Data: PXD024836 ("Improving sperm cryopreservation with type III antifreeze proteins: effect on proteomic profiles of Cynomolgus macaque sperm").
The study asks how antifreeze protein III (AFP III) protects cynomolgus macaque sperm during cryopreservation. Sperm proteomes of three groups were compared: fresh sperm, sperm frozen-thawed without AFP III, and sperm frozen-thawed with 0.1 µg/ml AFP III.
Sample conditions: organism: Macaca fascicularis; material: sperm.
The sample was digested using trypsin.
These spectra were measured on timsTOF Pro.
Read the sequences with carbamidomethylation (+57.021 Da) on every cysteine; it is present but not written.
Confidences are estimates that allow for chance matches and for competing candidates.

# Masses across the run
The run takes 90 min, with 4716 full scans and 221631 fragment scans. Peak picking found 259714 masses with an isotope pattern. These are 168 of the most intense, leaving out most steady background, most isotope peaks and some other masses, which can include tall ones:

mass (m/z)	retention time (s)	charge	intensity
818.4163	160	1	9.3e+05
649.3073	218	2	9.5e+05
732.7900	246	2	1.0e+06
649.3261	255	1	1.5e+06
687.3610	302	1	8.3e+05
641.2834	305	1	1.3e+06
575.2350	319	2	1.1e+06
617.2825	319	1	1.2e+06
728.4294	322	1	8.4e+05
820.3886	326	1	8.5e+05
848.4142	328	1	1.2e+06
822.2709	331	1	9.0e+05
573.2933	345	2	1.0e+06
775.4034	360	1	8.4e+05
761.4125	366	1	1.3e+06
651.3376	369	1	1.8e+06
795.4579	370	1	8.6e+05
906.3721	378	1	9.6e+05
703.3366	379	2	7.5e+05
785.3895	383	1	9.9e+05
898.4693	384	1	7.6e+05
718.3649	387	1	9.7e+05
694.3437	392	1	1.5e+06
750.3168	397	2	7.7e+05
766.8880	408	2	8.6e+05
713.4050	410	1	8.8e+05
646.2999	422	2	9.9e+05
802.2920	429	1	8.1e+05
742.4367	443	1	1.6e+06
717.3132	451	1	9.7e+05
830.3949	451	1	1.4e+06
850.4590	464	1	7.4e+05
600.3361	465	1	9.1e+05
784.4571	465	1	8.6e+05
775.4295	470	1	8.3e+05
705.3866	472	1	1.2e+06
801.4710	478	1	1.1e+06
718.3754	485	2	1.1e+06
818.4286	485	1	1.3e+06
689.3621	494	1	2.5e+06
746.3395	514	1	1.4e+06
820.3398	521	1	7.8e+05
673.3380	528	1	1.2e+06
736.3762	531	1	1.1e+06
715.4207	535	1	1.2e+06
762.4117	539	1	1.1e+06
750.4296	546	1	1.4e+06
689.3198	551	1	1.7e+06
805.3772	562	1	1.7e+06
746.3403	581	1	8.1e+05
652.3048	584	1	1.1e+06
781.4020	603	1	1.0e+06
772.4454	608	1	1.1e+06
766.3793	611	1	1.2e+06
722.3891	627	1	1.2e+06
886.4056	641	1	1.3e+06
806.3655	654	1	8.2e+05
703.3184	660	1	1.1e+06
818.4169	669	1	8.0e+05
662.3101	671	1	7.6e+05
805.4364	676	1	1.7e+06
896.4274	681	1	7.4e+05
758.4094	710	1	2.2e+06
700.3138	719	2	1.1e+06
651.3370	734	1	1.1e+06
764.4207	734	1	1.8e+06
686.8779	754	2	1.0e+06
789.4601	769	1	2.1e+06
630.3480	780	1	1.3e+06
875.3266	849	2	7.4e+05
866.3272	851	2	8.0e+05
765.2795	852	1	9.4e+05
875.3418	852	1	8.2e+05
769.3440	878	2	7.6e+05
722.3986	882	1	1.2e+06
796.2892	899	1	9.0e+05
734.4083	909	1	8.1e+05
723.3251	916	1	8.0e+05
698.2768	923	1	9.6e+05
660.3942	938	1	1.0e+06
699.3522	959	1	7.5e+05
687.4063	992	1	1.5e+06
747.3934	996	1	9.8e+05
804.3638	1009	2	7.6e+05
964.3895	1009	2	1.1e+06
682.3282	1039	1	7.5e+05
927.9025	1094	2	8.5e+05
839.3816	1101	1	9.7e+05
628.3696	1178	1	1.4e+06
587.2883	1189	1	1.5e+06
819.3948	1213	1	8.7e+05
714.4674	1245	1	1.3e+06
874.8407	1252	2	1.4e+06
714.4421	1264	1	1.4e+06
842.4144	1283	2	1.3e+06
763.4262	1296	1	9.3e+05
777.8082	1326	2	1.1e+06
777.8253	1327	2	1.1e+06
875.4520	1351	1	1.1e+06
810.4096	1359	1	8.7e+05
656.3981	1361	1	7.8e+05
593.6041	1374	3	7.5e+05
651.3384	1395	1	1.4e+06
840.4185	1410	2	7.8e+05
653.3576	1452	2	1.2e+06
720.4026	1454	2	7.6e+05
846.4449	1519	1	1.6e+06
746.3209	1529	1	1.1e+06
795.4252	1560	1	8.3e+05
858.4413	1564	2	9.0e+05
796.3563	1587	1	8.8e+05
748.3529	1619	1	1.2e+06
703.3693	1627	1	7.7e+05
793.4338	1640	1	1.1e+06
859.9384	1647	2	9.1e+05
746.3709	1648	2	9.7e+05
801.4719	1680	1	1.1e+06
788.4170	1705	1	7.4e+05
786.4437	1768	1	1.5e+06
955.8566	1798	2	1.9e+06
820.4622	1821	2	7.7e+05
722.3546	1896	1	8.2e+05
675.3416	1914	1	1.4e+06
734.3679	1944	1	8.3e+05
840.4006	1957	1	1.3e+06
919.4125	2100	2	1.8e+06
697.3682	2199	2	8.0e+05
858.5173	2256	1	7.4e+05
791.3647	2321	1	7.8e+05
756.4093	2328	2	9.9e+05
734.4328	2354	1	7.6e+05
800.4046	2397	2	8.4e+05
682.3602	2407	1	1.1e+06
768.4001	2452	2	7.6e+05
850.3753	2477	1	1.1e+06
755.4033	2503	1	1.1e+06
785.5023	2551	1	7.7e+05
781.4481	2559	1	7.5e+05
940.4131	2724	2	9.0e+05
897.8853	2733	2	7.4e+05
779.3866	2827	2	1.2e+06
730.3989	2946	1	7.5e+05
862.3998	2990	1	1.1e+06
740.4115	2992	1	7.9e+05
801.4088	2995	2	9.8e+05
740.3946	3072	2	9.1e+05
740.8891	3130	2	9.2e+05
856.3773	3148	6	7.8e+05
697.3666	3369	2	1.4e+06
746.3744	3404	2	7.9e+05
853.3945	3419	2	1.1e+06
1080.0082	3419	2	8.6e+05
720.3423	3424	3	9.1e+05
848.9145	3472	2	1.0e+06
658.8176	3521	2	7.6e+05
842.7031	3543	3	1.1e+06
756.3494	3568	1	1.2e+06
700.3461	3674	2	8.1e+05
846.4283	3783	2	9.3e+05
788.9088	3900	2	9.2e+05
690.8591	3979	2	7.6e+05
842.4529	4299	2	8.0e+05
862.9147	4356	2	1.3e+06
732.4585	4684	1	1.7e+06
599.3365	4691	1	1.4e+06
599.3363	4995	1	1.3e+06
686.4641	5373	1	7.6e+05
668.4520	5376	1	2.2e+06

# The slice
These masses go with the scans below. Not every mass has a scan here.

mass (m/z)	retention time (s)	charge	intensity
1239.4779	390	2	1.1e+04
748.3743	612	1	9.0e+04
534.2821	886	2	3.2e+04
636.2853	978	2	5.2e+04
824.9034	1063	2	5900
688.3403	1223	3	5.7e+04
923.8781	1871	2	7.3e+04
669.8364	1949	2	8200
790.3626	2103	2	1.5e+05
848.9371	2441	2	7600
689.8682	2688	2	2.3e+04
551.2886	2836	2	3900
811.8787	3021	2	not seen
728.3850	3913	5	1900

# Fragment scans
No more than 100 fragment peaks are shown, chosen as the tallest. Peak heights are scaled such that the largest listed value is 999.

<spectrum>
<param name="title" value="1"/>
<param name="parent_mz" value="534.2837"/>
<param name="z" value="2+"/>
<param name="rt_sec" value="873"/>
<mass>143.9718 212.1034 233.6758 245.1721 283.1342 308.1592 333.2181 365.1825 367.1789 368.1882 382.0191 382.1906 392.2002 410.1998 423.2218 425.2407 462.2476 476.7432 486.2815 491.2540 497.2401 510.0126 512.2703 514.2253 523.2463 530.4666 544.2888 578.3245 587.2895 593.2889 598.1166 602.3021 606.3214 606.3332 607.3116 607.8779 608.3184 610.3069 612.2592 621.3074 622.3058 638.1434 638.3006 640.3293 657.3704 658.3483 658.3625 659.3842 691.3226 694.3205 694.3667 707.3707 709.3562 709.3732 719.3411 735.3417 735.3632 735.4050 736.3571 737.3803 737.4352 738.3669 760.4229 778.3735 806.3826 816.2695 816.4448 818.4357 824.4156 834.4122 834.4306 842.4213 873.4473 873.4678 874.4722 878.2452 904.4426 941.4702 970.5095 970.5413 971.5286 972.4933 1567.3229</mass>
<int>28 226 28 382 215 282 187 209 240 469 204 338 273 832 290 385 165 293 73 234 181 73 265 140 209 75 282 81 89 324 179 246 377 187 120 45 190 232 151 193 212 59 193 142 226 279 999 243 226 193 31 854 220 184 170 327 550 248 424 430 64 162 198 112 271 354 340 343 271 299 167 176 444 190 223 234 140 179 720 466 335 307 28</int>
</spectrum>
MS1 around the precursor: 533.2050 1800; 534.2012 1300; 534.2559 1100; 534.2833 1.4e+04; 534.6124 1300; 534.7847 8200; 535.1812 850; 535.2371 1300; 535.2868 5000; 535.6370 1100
Fragment assignments: y3 333.2181 | y4 462.2476 | y6 658.3625 | y8 816.4448 | y9 873.4678 | y10 970.5095 | b5 410.1998 | b7 606.3214 | b8 735.3632 | b9 834.4306 | y5-17 544.2888 | b5-18 392.2002 | a7 578.3245 | a8 707.3707
Sequence: PPGGTPVEVSK
Reliability: very high, 99%

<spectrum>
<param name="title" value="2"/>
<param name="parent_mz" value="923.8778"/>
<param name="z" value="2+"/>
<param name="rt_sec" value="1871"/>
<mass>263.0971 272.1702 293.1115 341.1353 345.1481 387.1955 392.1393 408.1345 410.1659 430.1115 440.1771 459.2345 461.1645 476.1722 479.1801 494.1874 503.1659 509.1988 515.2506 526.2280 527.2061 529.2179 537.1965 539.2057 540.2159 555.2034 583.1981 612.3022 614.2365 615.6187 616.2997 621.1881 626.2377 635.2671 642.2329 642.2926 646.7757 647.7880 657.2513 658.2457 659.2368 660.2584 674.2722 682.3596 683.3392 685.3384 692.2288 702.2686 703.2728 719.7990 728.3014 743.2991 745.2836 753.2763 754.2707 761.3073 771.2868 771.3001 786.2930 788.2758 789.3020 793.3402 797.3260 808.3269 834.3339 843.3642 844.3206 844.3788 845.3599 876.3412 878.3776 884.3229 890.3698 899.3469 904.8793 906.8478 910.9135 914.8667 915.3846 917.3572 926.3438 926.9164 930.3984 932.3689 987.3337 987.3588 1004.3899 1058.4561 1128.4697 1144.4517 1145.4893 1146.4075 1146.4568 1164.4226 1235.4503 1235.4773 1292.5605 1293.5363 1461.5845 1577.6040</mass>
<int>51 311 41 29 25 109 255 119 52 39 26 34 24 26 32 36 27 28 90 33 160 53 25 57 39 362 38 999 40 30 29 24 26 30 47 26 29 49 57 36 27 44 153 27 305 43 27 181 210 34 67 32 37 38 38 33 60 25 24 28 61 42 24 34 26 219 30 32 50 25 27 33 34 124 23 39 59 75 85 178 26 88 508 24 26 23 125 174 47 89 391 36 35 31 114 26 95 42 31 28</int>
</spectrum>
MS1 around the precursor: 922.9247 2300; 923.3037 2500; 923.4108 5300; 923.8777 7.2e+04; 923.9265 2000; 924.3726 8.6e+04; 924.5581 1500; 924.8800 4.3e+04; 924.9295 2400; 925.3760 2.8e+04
Fragment assignments: y2 272.1702 | y3 387.1955 | y5 515.2506 | y6 612.3022 | y7 683.3392 | y8 843.3642 | y9 930.3984 | y10 1058.4561 | y11 1145.4893 | y12 1292.5605 | y12^2 646.7757 | y13^2 728.3014 | b2 263.0971 | b3 392.1393 | b4 555.2034 | b5 702.2686 | b6 789.3020 | b7 917.3572 | b8 1004.3899 | b9 1164.4226 | b10 1235.4503 | y11-17 1128.4697 | y13-17^2 719.7990 | b4-18 537.1965 | b6-18 771.3001 | b7-18 899.3469 | b8-17 987.3588 | b9-18 1146.4075 | a4 527.2061 | a5 674.2722 | a6 761.3073 | parent-18^2 914.8667 | internal-EY 293.1115 | internal-DEY 408.1345 | internal-EYF 440.1771
Sequence: FDEYFSQSCAPGADPR
Reliability: very high, 99%

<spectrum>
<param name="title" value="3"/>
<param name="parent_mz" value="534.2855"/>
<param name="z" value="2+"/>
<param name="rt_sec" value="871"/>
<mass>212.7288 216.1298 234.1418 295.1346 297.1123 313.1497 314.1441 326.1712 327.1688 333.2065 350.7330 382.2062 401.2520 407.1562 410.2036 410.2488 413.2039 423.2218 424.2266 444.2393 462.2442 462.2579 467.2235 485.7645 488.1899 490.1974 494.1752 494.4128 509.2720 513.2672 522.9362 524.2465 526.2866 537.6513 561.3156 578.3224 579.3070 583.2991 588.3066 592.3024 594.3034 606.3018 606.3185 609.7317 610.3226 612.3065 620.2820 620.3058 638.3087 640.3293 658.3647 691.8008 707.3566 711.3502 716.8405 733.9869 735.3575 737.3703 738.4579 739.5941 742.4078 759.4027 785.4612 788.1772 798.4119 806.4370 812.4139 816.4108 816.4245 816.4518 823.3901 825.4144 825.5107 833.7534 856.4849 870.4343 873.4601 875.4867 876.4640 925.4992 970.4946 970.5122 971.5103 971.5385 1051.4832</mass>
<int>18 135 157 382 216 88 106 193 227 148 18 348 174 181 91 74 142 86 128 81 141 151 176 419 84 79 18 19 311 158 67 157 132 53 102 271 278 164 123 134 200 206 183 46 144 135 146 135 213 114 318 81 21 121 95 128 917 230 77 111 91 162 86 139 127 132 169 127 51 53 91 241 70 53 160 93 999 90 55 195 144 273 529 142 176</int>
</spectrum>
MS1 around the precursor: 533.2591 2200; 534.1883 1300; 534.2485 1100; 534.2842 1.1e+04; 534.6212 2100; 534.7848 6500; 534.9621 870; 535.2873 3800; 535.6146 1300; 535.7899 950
Same precursor as scan 1 and at about the same time. Shared peaks include that scan's b5, b7, b8, y4, y6, y8, y9 and y10.
Fragment assignments: y2 234.1418 | y3 333.2065 | y4 462.2579 | y5 561.3156 | y6 658.3647 | y8 816.4518 | y9 873.4601 | y10 970.5122 | y10^2 485.7645 | b5 410.2036 | b7 606.3185 | b8 735.3575 | y2-18 216.1298 | y4-18 444.2393 | y7-17 742.4078 | b7-18 588.3066 | b9-18 816.4245 | a5 382.2062 | a7 578.3224 | internal-PGGT 313.1497
Sequence: PPGGTPVEVSK
Reliability: very high, 99%

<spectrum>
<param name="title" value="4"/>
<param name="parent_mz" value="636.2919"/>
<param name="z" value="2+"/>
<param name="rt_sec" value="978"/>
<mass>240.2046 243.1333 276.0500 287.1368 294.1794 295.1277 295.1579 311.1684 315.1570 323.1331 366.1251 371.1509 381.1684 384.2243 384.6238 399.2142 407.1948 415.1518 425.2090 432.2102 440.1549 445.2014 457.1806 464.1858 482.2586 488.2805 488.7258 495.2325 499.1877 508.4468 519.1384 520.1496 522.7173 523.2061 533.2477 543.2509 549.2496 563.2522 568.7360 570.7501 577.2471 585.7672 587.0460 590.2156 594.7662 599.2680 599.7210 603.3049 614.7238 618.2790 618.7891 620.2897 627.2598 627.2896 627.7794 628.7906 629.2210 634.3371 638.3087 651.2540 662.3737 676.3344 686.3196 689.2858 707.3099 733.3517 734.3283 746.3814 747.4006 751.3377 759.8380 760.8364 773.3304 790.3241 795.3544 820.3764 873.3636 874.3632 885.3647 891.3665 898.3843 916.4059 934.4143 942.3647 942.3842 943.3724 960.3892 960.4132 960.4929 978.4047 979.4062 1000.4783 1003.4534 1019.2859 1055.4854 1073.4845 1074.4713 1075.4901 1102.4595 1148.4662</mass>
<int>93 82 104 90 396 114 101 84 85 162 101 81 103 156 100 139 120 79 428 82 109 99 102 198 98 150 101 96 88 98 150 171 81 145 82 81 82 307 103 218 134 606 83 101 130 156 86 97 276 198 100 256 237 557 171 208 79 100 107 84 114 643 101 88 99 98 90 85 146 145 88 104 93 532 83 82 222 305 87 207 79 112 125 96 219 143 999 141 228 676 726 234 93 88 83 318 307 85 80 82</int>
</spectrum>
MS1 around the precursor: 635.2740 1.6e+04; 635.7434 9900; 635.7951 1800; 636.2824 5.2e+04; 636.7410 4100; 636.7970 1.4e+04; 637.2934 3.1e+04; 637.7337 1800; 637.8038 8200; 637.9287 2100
Fragment assignments: y3 425.2090 | y5 627.2598 | y6 790.3241 | y7 873.3636 | y8 960.4132 | y9 1073.4845 | y10^2 585.7672 | b4 399.2142 | b5 482.2586 | b9 934.4143 | y3-18 407.1948 | y4-17 523.2061 | y8-18 942.3842 | y8-17 943.3724 | y9-18 1055.4854 | y10-17^2 577.2471 | b3-18 294.1794 | b9-18 916.4059 | parent-18^2 627.2896 | parent-17^2 627.7794 | internal-YSD 366.1251
Sequence: TPIST[-18.0106]YSDSYR
Reliability: moderate, 65%
Not ruled out: TPIS[-18.0106]TYSDSYR (very low, 20%)
The doubt is over which residue is modified.

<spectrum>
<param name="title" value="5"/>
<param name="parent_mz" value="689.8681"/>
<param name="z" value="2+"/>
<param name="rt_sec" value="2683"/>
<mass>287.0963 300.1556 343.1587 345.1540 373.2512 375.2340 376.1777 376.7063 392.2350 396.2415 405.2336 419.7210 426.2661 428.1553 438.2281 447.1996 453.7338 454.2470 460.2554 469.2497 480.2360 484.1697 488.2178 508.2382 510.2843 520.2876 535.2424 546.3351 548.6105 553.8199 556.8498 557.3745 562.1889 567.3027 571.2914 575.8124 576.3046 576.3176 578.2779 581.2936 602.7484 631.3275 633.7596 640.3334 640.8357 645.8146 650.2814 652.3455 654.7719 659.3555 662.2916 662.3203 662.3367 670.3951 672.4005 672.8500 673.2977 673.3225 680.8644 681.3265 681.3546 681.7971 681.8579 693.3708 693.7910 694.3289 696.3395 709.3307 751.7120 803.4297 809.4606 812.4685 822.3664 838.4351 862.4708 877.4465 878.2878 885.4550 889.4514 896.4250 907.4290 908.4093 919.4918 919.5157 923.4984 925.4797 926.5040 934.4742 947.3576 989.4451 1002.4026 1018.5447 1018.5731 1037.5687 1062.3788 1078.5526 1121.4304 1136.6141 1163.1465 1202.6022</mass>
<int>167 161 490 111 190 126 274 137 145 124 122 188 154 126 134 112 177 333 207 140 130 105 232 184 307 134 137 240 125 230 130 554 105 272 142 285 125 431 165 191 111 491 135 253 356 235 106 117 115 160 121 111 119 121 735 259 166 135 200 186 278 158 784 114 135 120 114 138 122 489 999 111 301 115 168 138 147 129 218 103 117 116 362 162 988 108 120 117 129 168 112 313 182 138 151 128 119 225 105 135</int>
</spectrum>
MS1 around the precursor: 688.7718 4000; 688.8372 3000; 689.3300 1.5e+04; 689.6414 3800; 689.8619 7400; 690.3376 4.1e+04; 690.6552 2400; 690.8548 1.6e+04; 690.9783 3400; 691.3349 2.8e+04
Fragment assignments: y3 373.2512 | y5 557.3745 | y6 672.4005 | y7 809.4606 | y7^2 405.2336 | y8 923.4984 | y10^2 575.8124 | y11^2 640.3334 | b3 343.1587 | b7 822.3664 | b8^2 447.1996 | y8-17^2 453.7338 | y9-18 1018.5731 | y9-17^2 510.2843 | y10-17^2 567.3027 | y11-18^2 631.3275 | b4-18 438.2281 | b9-17 989.4451 | parent-18^2 680.8644 | parent-17^2 681.3546 | internal-DAI 300.1556 | y11^2 13C 640.8357
Sequence: VENLNHDAIVVR
Reliability: very high, 99%

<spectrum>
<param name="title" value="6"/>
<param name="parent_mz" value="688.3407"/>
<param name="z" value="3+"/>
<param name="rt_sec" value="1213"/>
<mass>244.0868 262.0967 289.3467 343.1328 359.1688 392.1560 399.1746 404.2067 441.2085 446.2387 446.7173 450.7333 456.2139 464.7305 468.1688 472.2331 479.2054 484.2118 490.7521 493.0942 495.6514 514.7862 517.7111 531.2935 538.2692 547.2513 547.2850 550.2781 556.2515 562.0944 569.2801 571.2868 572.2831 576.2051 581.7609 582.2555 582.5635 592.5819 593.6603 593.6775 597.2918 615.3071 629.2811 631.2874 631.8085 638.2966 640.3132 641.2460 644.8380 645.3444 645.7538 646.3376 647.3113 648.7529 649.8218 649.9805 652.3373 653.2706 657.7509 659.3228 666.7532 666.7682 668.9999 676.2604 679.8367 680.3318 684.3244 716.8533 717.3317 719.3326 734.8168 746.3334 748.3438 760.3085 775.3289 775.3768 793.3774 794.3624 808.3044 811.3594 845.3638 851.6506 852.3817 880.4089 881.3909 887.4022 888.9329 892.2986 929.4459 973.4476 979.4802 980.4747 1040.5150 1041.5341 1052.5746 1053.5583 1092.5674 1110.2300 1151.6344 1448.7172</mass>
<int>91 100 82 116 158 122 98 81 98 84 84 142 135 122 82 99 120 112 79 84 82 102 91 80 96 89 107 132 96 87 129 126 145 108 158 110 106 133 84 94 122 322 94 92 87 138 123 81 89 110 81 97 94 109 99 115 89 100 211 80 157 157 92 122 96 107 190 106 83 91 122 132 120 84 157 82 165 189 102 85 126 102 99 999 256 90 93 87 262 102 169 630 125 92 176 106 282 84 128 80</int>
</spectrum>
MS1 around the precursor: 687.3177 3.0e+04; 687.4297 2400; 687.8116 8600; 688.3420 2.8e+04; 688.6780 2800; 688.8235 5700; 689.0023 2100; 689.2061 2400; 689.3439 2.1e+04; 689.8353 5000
Fragment assignments: y7 793.3774 | y8 880.4089 | y9 979.4802 | y10 1092.5674 | y12^2 644.8380 | y13 1448.7172 | y14^2 775.3768 | b5 615.3071 | b6 775.3289 | y10-17^2 538.2692 | b5-18 597.2918 | y12^2 13C 645.3444
Sequence: [+43.0058]-VQDKTCPVIVSSTAHYSK
Reliability: very low, 25%
Not ruled out: VQDK[+43.0058]TCPVIVSSTAHYSK (very low, 10%)
The doubt is over which residue is modified.

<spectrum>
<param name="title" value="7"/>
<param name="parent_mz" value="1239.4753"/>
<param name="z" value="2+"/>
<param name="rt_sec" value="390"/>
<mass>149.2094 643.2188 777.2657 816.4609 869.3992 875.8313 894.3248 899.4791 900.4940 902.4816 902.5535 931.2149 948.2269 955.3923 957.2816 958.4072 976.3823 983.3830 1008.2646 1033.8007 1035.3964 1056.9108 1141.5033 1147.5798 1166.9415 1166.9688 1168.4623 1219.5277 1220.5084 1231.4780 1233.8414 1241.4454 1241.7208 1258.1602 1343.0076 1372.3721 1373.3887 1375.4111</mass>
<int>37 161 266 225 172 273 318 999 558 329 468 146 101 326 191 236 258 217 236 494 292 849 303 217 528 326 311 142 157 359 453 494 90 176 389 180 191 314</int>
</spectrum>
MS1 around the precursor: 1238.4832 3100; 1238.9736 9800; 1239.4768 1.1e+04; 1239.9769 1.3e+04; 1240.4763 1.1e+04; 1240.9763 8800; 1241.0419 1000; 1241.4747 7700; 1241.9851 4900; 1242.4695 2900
Fragment assignments: -
Sequence: no reliable match

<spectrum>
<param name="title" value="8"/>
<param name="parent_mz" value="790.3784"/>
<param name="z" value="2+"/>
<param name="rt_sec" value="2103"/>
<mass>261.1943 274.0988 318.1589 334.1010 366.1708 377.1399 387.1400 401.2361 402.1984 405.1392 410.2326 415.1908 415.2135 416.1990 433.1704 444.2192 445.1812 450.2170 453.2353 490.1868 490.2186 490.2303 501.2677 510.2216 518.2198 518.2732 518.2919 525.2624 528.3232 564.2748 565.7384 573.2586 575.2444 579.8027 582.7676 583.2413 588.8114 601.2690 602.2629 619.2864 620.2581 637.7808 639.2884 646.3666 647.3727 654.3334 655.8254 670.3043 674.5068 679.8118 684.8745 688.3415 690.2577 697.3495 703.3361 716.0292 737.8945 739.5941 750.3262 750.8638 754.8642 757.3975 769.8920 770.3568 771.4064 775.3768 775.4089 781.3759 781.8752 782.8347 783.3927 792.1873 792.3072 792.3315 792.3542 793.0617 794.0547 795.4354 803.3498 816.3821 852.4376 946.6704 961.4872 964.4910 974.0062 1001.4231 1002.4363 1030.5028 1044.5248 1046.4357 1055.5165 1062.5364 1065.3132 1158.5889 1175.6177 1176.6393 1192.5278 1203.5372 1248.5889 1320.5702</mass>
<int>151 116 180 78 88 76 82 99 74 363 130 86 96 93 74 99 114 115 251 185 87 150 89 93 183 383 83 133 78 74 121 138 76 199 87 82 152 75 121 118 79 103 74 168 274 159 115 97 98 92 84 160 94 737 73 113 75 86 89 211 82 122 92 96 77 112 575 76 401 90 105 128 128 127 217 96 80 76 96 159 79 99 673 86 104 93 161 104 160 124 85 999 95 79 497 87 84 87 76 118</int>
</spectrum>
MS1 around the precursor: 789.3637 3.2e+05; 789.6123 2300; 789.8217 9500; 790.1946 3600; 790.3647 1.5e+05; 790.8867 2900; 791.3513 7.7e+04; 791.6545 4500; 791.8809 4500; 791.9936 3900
Fragment assignments: y4 518.2732 | y5 646.3666 | y6 775.4089 | y7 961.4872 | y8 1062.5364 | y9 1175.6177 | y11^2 697.3495 | y12^2 754.8642 | b3 274.0988 | b4 405.1392 | b5 518.2198 | b11 1320.5702 | y6-18 757.3975 | y8-18 1044.5248 | y9-17 1158.5889 | y9-17^2 579.8027 | y11-18^2 688.3415 | b4-18 387.1400 | b6-18 601.2690 | a5 490.2303 | parent-18^2 781.3759 | parent-17^2 781.8752 | internal-DSM 334.1010 | internal-WEK 444.2192 | internal-WEKE 573.2586
Sequence: ADSMLTWEKEELK
Reliability: very high, 99%

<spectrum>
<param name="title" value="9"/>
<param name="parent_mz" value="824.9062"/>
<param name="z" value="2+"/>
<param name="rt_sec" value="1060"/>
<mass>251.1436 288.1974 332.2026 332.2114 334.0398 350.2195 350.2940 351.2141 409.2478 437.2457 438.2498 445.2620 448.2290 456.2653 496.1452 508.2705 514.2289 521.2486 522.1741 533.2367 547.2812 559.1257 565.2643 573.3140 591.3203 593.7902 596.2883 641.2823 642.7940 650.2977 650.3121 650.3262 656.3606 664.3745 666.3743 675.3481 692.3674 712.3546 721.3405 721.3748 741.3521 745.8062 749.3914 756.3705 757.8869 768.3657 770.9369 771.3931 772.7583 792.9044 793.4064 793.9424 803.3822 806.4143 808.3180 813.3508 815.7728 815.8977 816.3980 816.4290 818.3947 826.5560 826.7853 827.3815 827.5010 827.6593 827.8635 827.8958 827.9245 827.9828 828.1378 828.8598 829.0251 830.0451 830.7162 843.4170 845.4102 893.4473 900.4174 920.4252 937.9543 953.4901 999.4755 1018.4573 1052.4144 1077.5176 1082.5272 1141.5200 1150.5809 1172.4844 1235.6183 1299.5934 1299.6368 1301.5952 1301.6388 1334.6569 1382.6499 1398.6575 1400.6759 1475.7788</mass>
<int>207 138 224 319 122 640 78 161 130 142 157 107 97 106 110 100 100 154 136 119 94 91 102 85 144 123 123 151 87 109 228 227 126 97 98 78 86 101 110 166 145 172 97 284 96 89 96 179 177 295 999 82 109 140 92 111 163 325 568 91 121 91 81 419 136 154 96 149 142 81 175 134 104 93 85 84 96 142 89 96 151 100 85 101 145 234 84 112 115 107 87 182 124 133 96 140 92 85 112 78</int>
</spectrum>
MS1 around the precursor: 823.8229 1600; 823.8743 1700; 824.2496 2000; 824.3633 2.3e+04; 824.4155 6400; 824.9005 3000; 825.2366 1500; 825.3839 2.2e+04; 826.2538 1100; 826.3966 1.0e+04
Fragment assignments: y2 288.1974 | y3 448.2290 | y5 650.3262 | y6 749.3914 | y7 806.4143 | y8 893.4473 | y10 1141.5200 | y12 1299.5934 | y12^2 650.3121 | y13 1398.6575 | b2 251.1436 | b3 350.2195 | b4 437.2457 | b7 756.3705 | b9 900.4174 | b10 999.4755 | y12-18^2 641.2823 | y13-64 1334.6569 | b3-18 332.2114 | b6-18 591.3203 | b7-64 692.3674 | b11-18 1082.5272 | parent-64^2 792.9044 | parent-18^2 815.8977 | parent-17^2 816.3980
Sequence: HLVSATM[+15.9949]SGVTTCLR
Reliability: very high, 99%

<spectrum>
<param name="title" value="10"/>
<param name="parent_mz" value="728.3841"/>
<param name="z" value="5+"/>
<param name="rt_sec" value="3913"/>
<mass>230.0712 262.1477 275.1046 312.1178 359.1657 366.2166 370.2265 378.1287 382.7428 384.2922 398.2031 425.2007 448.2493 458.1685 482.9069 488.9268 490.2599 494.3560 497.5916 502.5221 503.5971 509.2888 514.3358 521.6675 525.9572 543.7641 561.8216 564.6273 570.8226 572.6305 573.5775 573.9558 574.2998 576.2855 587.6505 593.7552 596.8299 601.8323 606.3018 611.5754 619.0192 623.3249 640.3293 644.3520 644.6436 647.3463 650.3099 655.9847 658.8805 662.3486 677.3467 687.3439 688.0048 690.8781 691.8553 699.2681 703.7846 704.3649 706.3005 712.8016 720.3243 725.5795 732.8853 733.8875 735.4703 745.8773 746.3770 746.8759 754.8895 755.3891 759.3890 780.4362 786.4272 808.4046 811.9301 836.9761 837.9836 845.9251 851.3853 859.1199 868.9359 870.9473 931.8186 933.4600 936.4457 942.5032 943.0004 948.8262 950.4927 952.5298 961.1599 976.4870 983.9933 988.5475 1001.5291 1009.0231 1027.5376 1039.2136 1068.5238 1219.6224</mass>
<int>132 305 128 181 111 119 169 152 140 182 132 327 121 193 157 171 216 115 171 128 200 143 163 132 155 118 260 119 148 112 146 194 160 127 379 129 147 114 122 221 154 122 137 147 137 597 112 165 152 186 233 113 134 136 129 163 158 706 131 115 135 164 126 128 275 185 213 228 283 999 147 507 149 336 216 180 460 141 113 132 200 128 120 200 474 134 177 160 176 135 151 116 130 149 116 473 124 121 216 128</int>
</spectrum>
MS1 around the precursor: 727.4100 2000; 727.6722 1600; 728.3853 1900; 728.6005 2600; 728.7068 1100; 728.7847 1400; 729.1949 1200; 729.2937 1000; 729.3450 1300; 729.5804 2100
Fragment assignments: y6^2 366.2166 | b13^2 732.8853 | b13^3 488.9268
Sequence: QACMLIRNLVAHGQAFSKPILDLGAEALIMQAR picked at isotope +2
Reliability: very low, 25%

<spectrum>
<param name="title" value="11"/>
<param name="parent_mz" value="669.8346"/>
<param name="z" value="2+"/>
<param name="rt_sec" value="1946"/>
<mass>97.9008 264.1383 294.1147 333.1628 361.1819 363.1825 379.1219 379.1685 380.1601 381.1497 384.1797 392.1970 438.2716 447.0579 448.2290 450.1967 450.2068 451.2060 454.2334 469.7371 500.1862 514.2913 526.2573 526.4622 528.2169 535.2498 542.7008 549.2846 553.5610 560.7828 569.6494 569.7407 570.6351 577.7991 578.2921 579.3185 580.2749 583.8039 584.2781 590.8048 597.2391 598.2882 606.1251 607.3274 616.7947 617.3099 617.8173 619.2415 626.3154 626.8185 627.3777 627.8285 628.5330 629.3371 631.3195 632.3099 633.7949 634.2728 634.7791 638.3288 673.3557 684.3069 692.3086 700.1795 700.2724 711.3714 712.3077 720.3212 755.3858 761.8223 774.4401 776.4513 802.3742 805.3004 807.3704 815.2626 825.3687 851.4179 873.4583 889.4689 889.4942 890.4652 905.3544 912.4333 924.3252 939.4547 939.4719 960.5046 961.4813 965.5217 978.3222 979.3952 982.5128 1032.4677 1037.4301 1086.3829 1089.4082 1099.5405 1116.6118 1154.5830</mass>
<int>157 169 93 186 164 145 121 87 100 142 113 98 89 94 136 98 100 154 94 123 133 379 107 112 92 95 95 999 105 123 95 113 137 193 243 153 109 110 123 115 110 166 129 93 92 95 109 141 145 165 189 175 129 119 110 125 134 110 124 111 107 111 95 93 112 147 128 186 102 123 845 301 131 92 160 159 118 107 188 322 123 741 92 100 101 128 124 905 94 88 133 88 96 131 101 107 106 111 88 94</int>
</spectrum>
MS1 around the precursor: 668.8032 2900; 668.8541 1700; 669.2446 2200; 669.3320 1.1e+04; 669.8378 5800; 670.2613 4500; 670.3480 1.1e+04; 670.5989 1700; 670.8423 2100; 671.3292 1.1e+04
Fragment assignments: y4 514.2913 | y5 627.3777 | y6 774.4401 | y7 889.4689 | y8 960.5046 | y9^2 549.2846 | y10 1154.5830 | y10^2 577.7991 | y11^2 626.3154 | b4 379.1685 | b5 450.2068 | b7 712.3077 | b8 825.3687 | b9^2 469.7371 | y3-17 384.1797 | y11-18^2 617.3099 | y11-17^2 617.8173 | b8-18 807.3704 | a7 684.3069 | internal-GHAD 381.1497 | y11^2 13C 626.8185
Sequence: SPGHADFILPER
Reliability: very high, 99%

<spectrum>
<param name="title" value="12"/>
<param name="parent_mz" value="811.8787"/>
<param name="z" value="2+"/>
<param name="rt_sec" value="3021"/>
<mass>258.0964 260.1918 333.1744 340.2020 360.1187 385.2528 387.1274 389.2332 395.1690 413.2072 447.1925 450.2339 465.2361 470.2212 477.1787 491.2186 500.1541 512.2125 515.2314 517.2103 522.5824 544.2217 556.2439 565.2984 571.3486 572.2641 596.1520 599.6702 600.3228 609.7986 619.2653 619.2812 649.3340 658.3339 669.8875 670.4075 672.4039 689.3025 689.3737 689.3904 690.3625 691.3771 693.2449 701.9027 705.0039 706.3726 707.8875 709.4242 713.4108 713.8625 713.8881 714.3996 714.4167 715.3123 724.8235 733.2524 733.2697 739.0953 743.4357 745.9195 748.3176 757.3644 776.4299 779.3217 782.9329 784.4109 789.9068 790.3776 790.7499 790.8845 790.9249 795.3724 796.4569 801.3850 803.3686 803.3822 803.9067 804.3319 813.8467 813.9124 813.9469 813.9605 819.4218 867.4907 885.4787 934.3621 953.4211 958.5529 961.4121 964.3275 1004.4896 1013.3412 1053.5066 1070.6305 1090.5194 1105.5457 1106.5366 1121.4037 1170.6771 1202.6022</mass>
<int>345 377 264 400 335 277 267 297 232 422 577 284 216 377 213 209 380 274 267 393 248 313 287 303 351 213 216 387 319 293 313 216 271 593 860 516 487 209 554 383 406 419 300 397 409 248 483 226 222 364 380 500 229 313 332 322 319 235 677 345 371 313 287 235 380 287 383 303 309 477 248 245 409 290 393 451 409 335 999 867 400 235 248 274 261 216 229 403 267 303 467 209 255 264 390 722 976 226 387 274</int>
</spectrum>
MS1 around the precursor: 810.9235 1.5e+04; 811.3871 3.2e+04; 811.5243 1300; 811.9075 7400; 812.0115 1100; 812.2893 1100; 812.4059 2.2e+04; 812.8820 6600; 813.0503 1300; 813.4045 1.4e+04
Fragment assignments: y2 260.1918 | y3 389.2332 | y5 689.3904 | y7 1004.4896 | y8 1105.5457 | b6 619.2812 | y6-17 801.3850 | b4-18 387.1274 | parent-17^2 803.3822
Sequence: ADSMLTWEK[+43.0058]EELK
Reliability: very low, 35%

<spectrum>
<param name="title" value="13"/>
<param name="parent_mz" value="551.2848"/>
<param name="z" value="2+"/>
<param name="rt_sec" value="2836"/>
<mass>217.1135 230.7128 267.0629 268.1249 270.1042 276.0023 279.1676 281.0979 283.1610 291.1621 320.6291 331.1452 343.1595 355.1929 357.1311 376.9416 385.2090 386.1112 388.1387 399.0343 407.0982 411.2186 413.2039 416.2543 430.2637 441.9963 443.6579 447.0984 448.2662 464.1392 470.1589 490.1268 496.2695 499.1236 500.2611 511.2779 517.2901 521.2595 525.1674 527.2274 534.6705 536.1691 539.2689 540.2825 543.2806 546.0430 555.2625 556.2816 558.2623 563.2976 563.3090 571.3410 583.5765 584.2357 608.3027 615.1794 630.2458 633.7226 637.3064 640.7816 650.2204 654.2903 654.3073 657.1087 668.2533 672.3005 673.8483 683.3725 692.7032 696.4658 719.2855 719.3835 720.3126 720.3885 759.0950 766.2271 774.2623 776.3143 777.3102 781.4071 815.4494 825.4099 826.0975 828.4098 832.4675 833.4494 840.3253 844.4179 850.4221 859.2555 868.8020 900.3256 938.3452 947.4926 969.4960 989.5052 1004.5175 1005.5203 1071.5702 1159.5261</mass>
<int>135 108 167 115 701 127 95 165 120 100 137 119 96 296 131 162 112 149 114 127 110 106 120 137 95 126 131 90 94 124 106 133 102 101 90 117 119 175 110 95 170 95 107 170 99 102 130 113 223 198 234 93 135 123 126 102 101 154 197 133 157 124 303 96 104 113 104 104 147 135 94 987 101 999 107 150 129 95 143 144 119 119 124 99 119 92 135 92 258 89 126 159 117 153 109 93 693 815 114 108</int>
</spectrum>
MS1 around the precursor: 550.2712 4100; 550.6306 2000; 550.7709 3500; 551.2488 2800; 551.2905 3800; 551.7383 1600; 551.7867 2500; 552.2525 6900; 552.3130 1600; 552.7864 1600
Fragment assignments: y4 448.2662 | y5 563.3090 | y7 719.3835 | y8 832.4675 | y9 947.4926 | y10 1004.5175 | b3 270.1042 | b6 539.2689 | b7 654.3073 | y2-17 217.1135 | y4-18 430.2637 | y8-17 815.4494 | b6-18 521.2595 | b9-18 850.4221 | a6 511.2779 | internal-GDLG 343.1595 | y10 13C 1005.5203
Sequence: PGDLGVDLTSK
Reliability: very high, 99%

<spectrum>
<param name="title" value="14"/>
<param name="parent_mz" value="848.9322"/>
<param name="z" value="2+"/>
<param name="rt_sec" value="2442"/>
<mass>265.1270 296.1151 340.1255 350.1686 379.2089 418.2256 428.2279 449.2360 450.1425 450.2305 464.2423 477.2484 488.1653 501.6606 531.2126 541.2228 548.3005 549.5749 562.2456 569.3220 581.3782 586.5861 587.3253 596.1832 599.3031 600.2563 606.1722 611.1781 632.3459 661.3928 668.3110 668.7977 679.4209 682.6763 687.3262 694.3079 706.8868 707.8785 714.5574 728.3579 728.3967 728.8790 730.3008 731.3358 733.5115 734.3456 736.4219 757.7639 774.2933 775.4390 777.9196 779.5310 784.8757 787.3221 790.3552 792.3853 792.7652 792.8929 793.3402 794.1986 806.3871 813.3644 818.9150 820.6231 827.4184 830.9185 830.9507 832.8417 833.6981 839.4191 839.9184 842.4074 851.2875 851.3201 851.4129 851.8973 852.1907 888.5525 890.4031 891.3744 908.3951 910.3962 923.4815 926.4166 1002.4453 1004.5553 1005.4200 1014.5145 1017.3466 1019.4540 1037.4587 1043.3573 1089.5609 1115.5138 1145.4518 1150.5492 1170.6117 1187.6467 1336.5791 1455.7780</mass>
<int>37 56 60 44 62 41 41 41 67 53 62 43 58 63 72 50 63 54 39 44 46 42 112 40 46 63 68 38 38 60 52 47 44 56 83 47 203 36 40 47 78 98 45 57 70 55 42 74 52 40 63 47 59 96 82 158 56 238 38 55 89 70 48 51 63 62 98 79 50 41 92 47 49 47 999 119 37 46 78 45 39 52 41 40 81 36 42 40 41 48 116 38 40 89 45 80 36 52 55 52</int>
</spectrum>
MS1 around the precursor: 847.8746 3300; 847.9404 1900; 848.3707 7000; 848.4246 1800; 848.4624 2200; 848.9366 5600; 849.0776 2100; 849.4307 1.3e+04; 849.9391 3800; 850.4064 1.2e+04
Fragment assignments: y4 449.2360 | y7 694.3079 | y9 908.3951 | y13^2 687.3262 | y15^2 792.3853 | b6 661.3928 | y9-18 890.4031 | y9-17 891.3744 | parent-18^2 839.9184 | y15^2 13C 792.8929
Sequence: IPLSHLQVDGGMTSNK
Reliability: low, 40%

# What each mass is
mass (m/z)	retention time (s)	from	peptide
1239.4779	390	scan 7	no label
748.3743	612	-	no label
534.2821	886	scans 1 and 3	PPGGTPVEVSK
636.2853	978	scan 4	TPIST[-18.0106]YSDSYR (site uncertain)
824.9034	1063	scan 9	HLVSATM[+15.9949]SGVTTCLR
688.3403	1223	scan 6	[+43.0058]-VQDKTCPVIVSSTAHYSK (only a guess)
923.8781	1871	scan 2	FDEYFSQSCAPGADPR
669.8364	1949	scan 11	SPGHADFILPER
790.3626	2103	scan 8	ADSMLTWEKEELK
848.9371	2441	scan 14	IPLSHLQVDGGMTSNK (only a guess)
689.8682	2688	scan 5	VENLNHDAIVVR
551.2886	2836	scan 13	PGDLGVDLTSK
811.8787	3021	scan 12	ADSMLTWEK[+43.0058]EELK (only a guess)
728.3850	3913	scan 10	QACMLIRNLVAHGQAFSKPILDLGAEALIMQAR picked at isotope +2 (only a guess)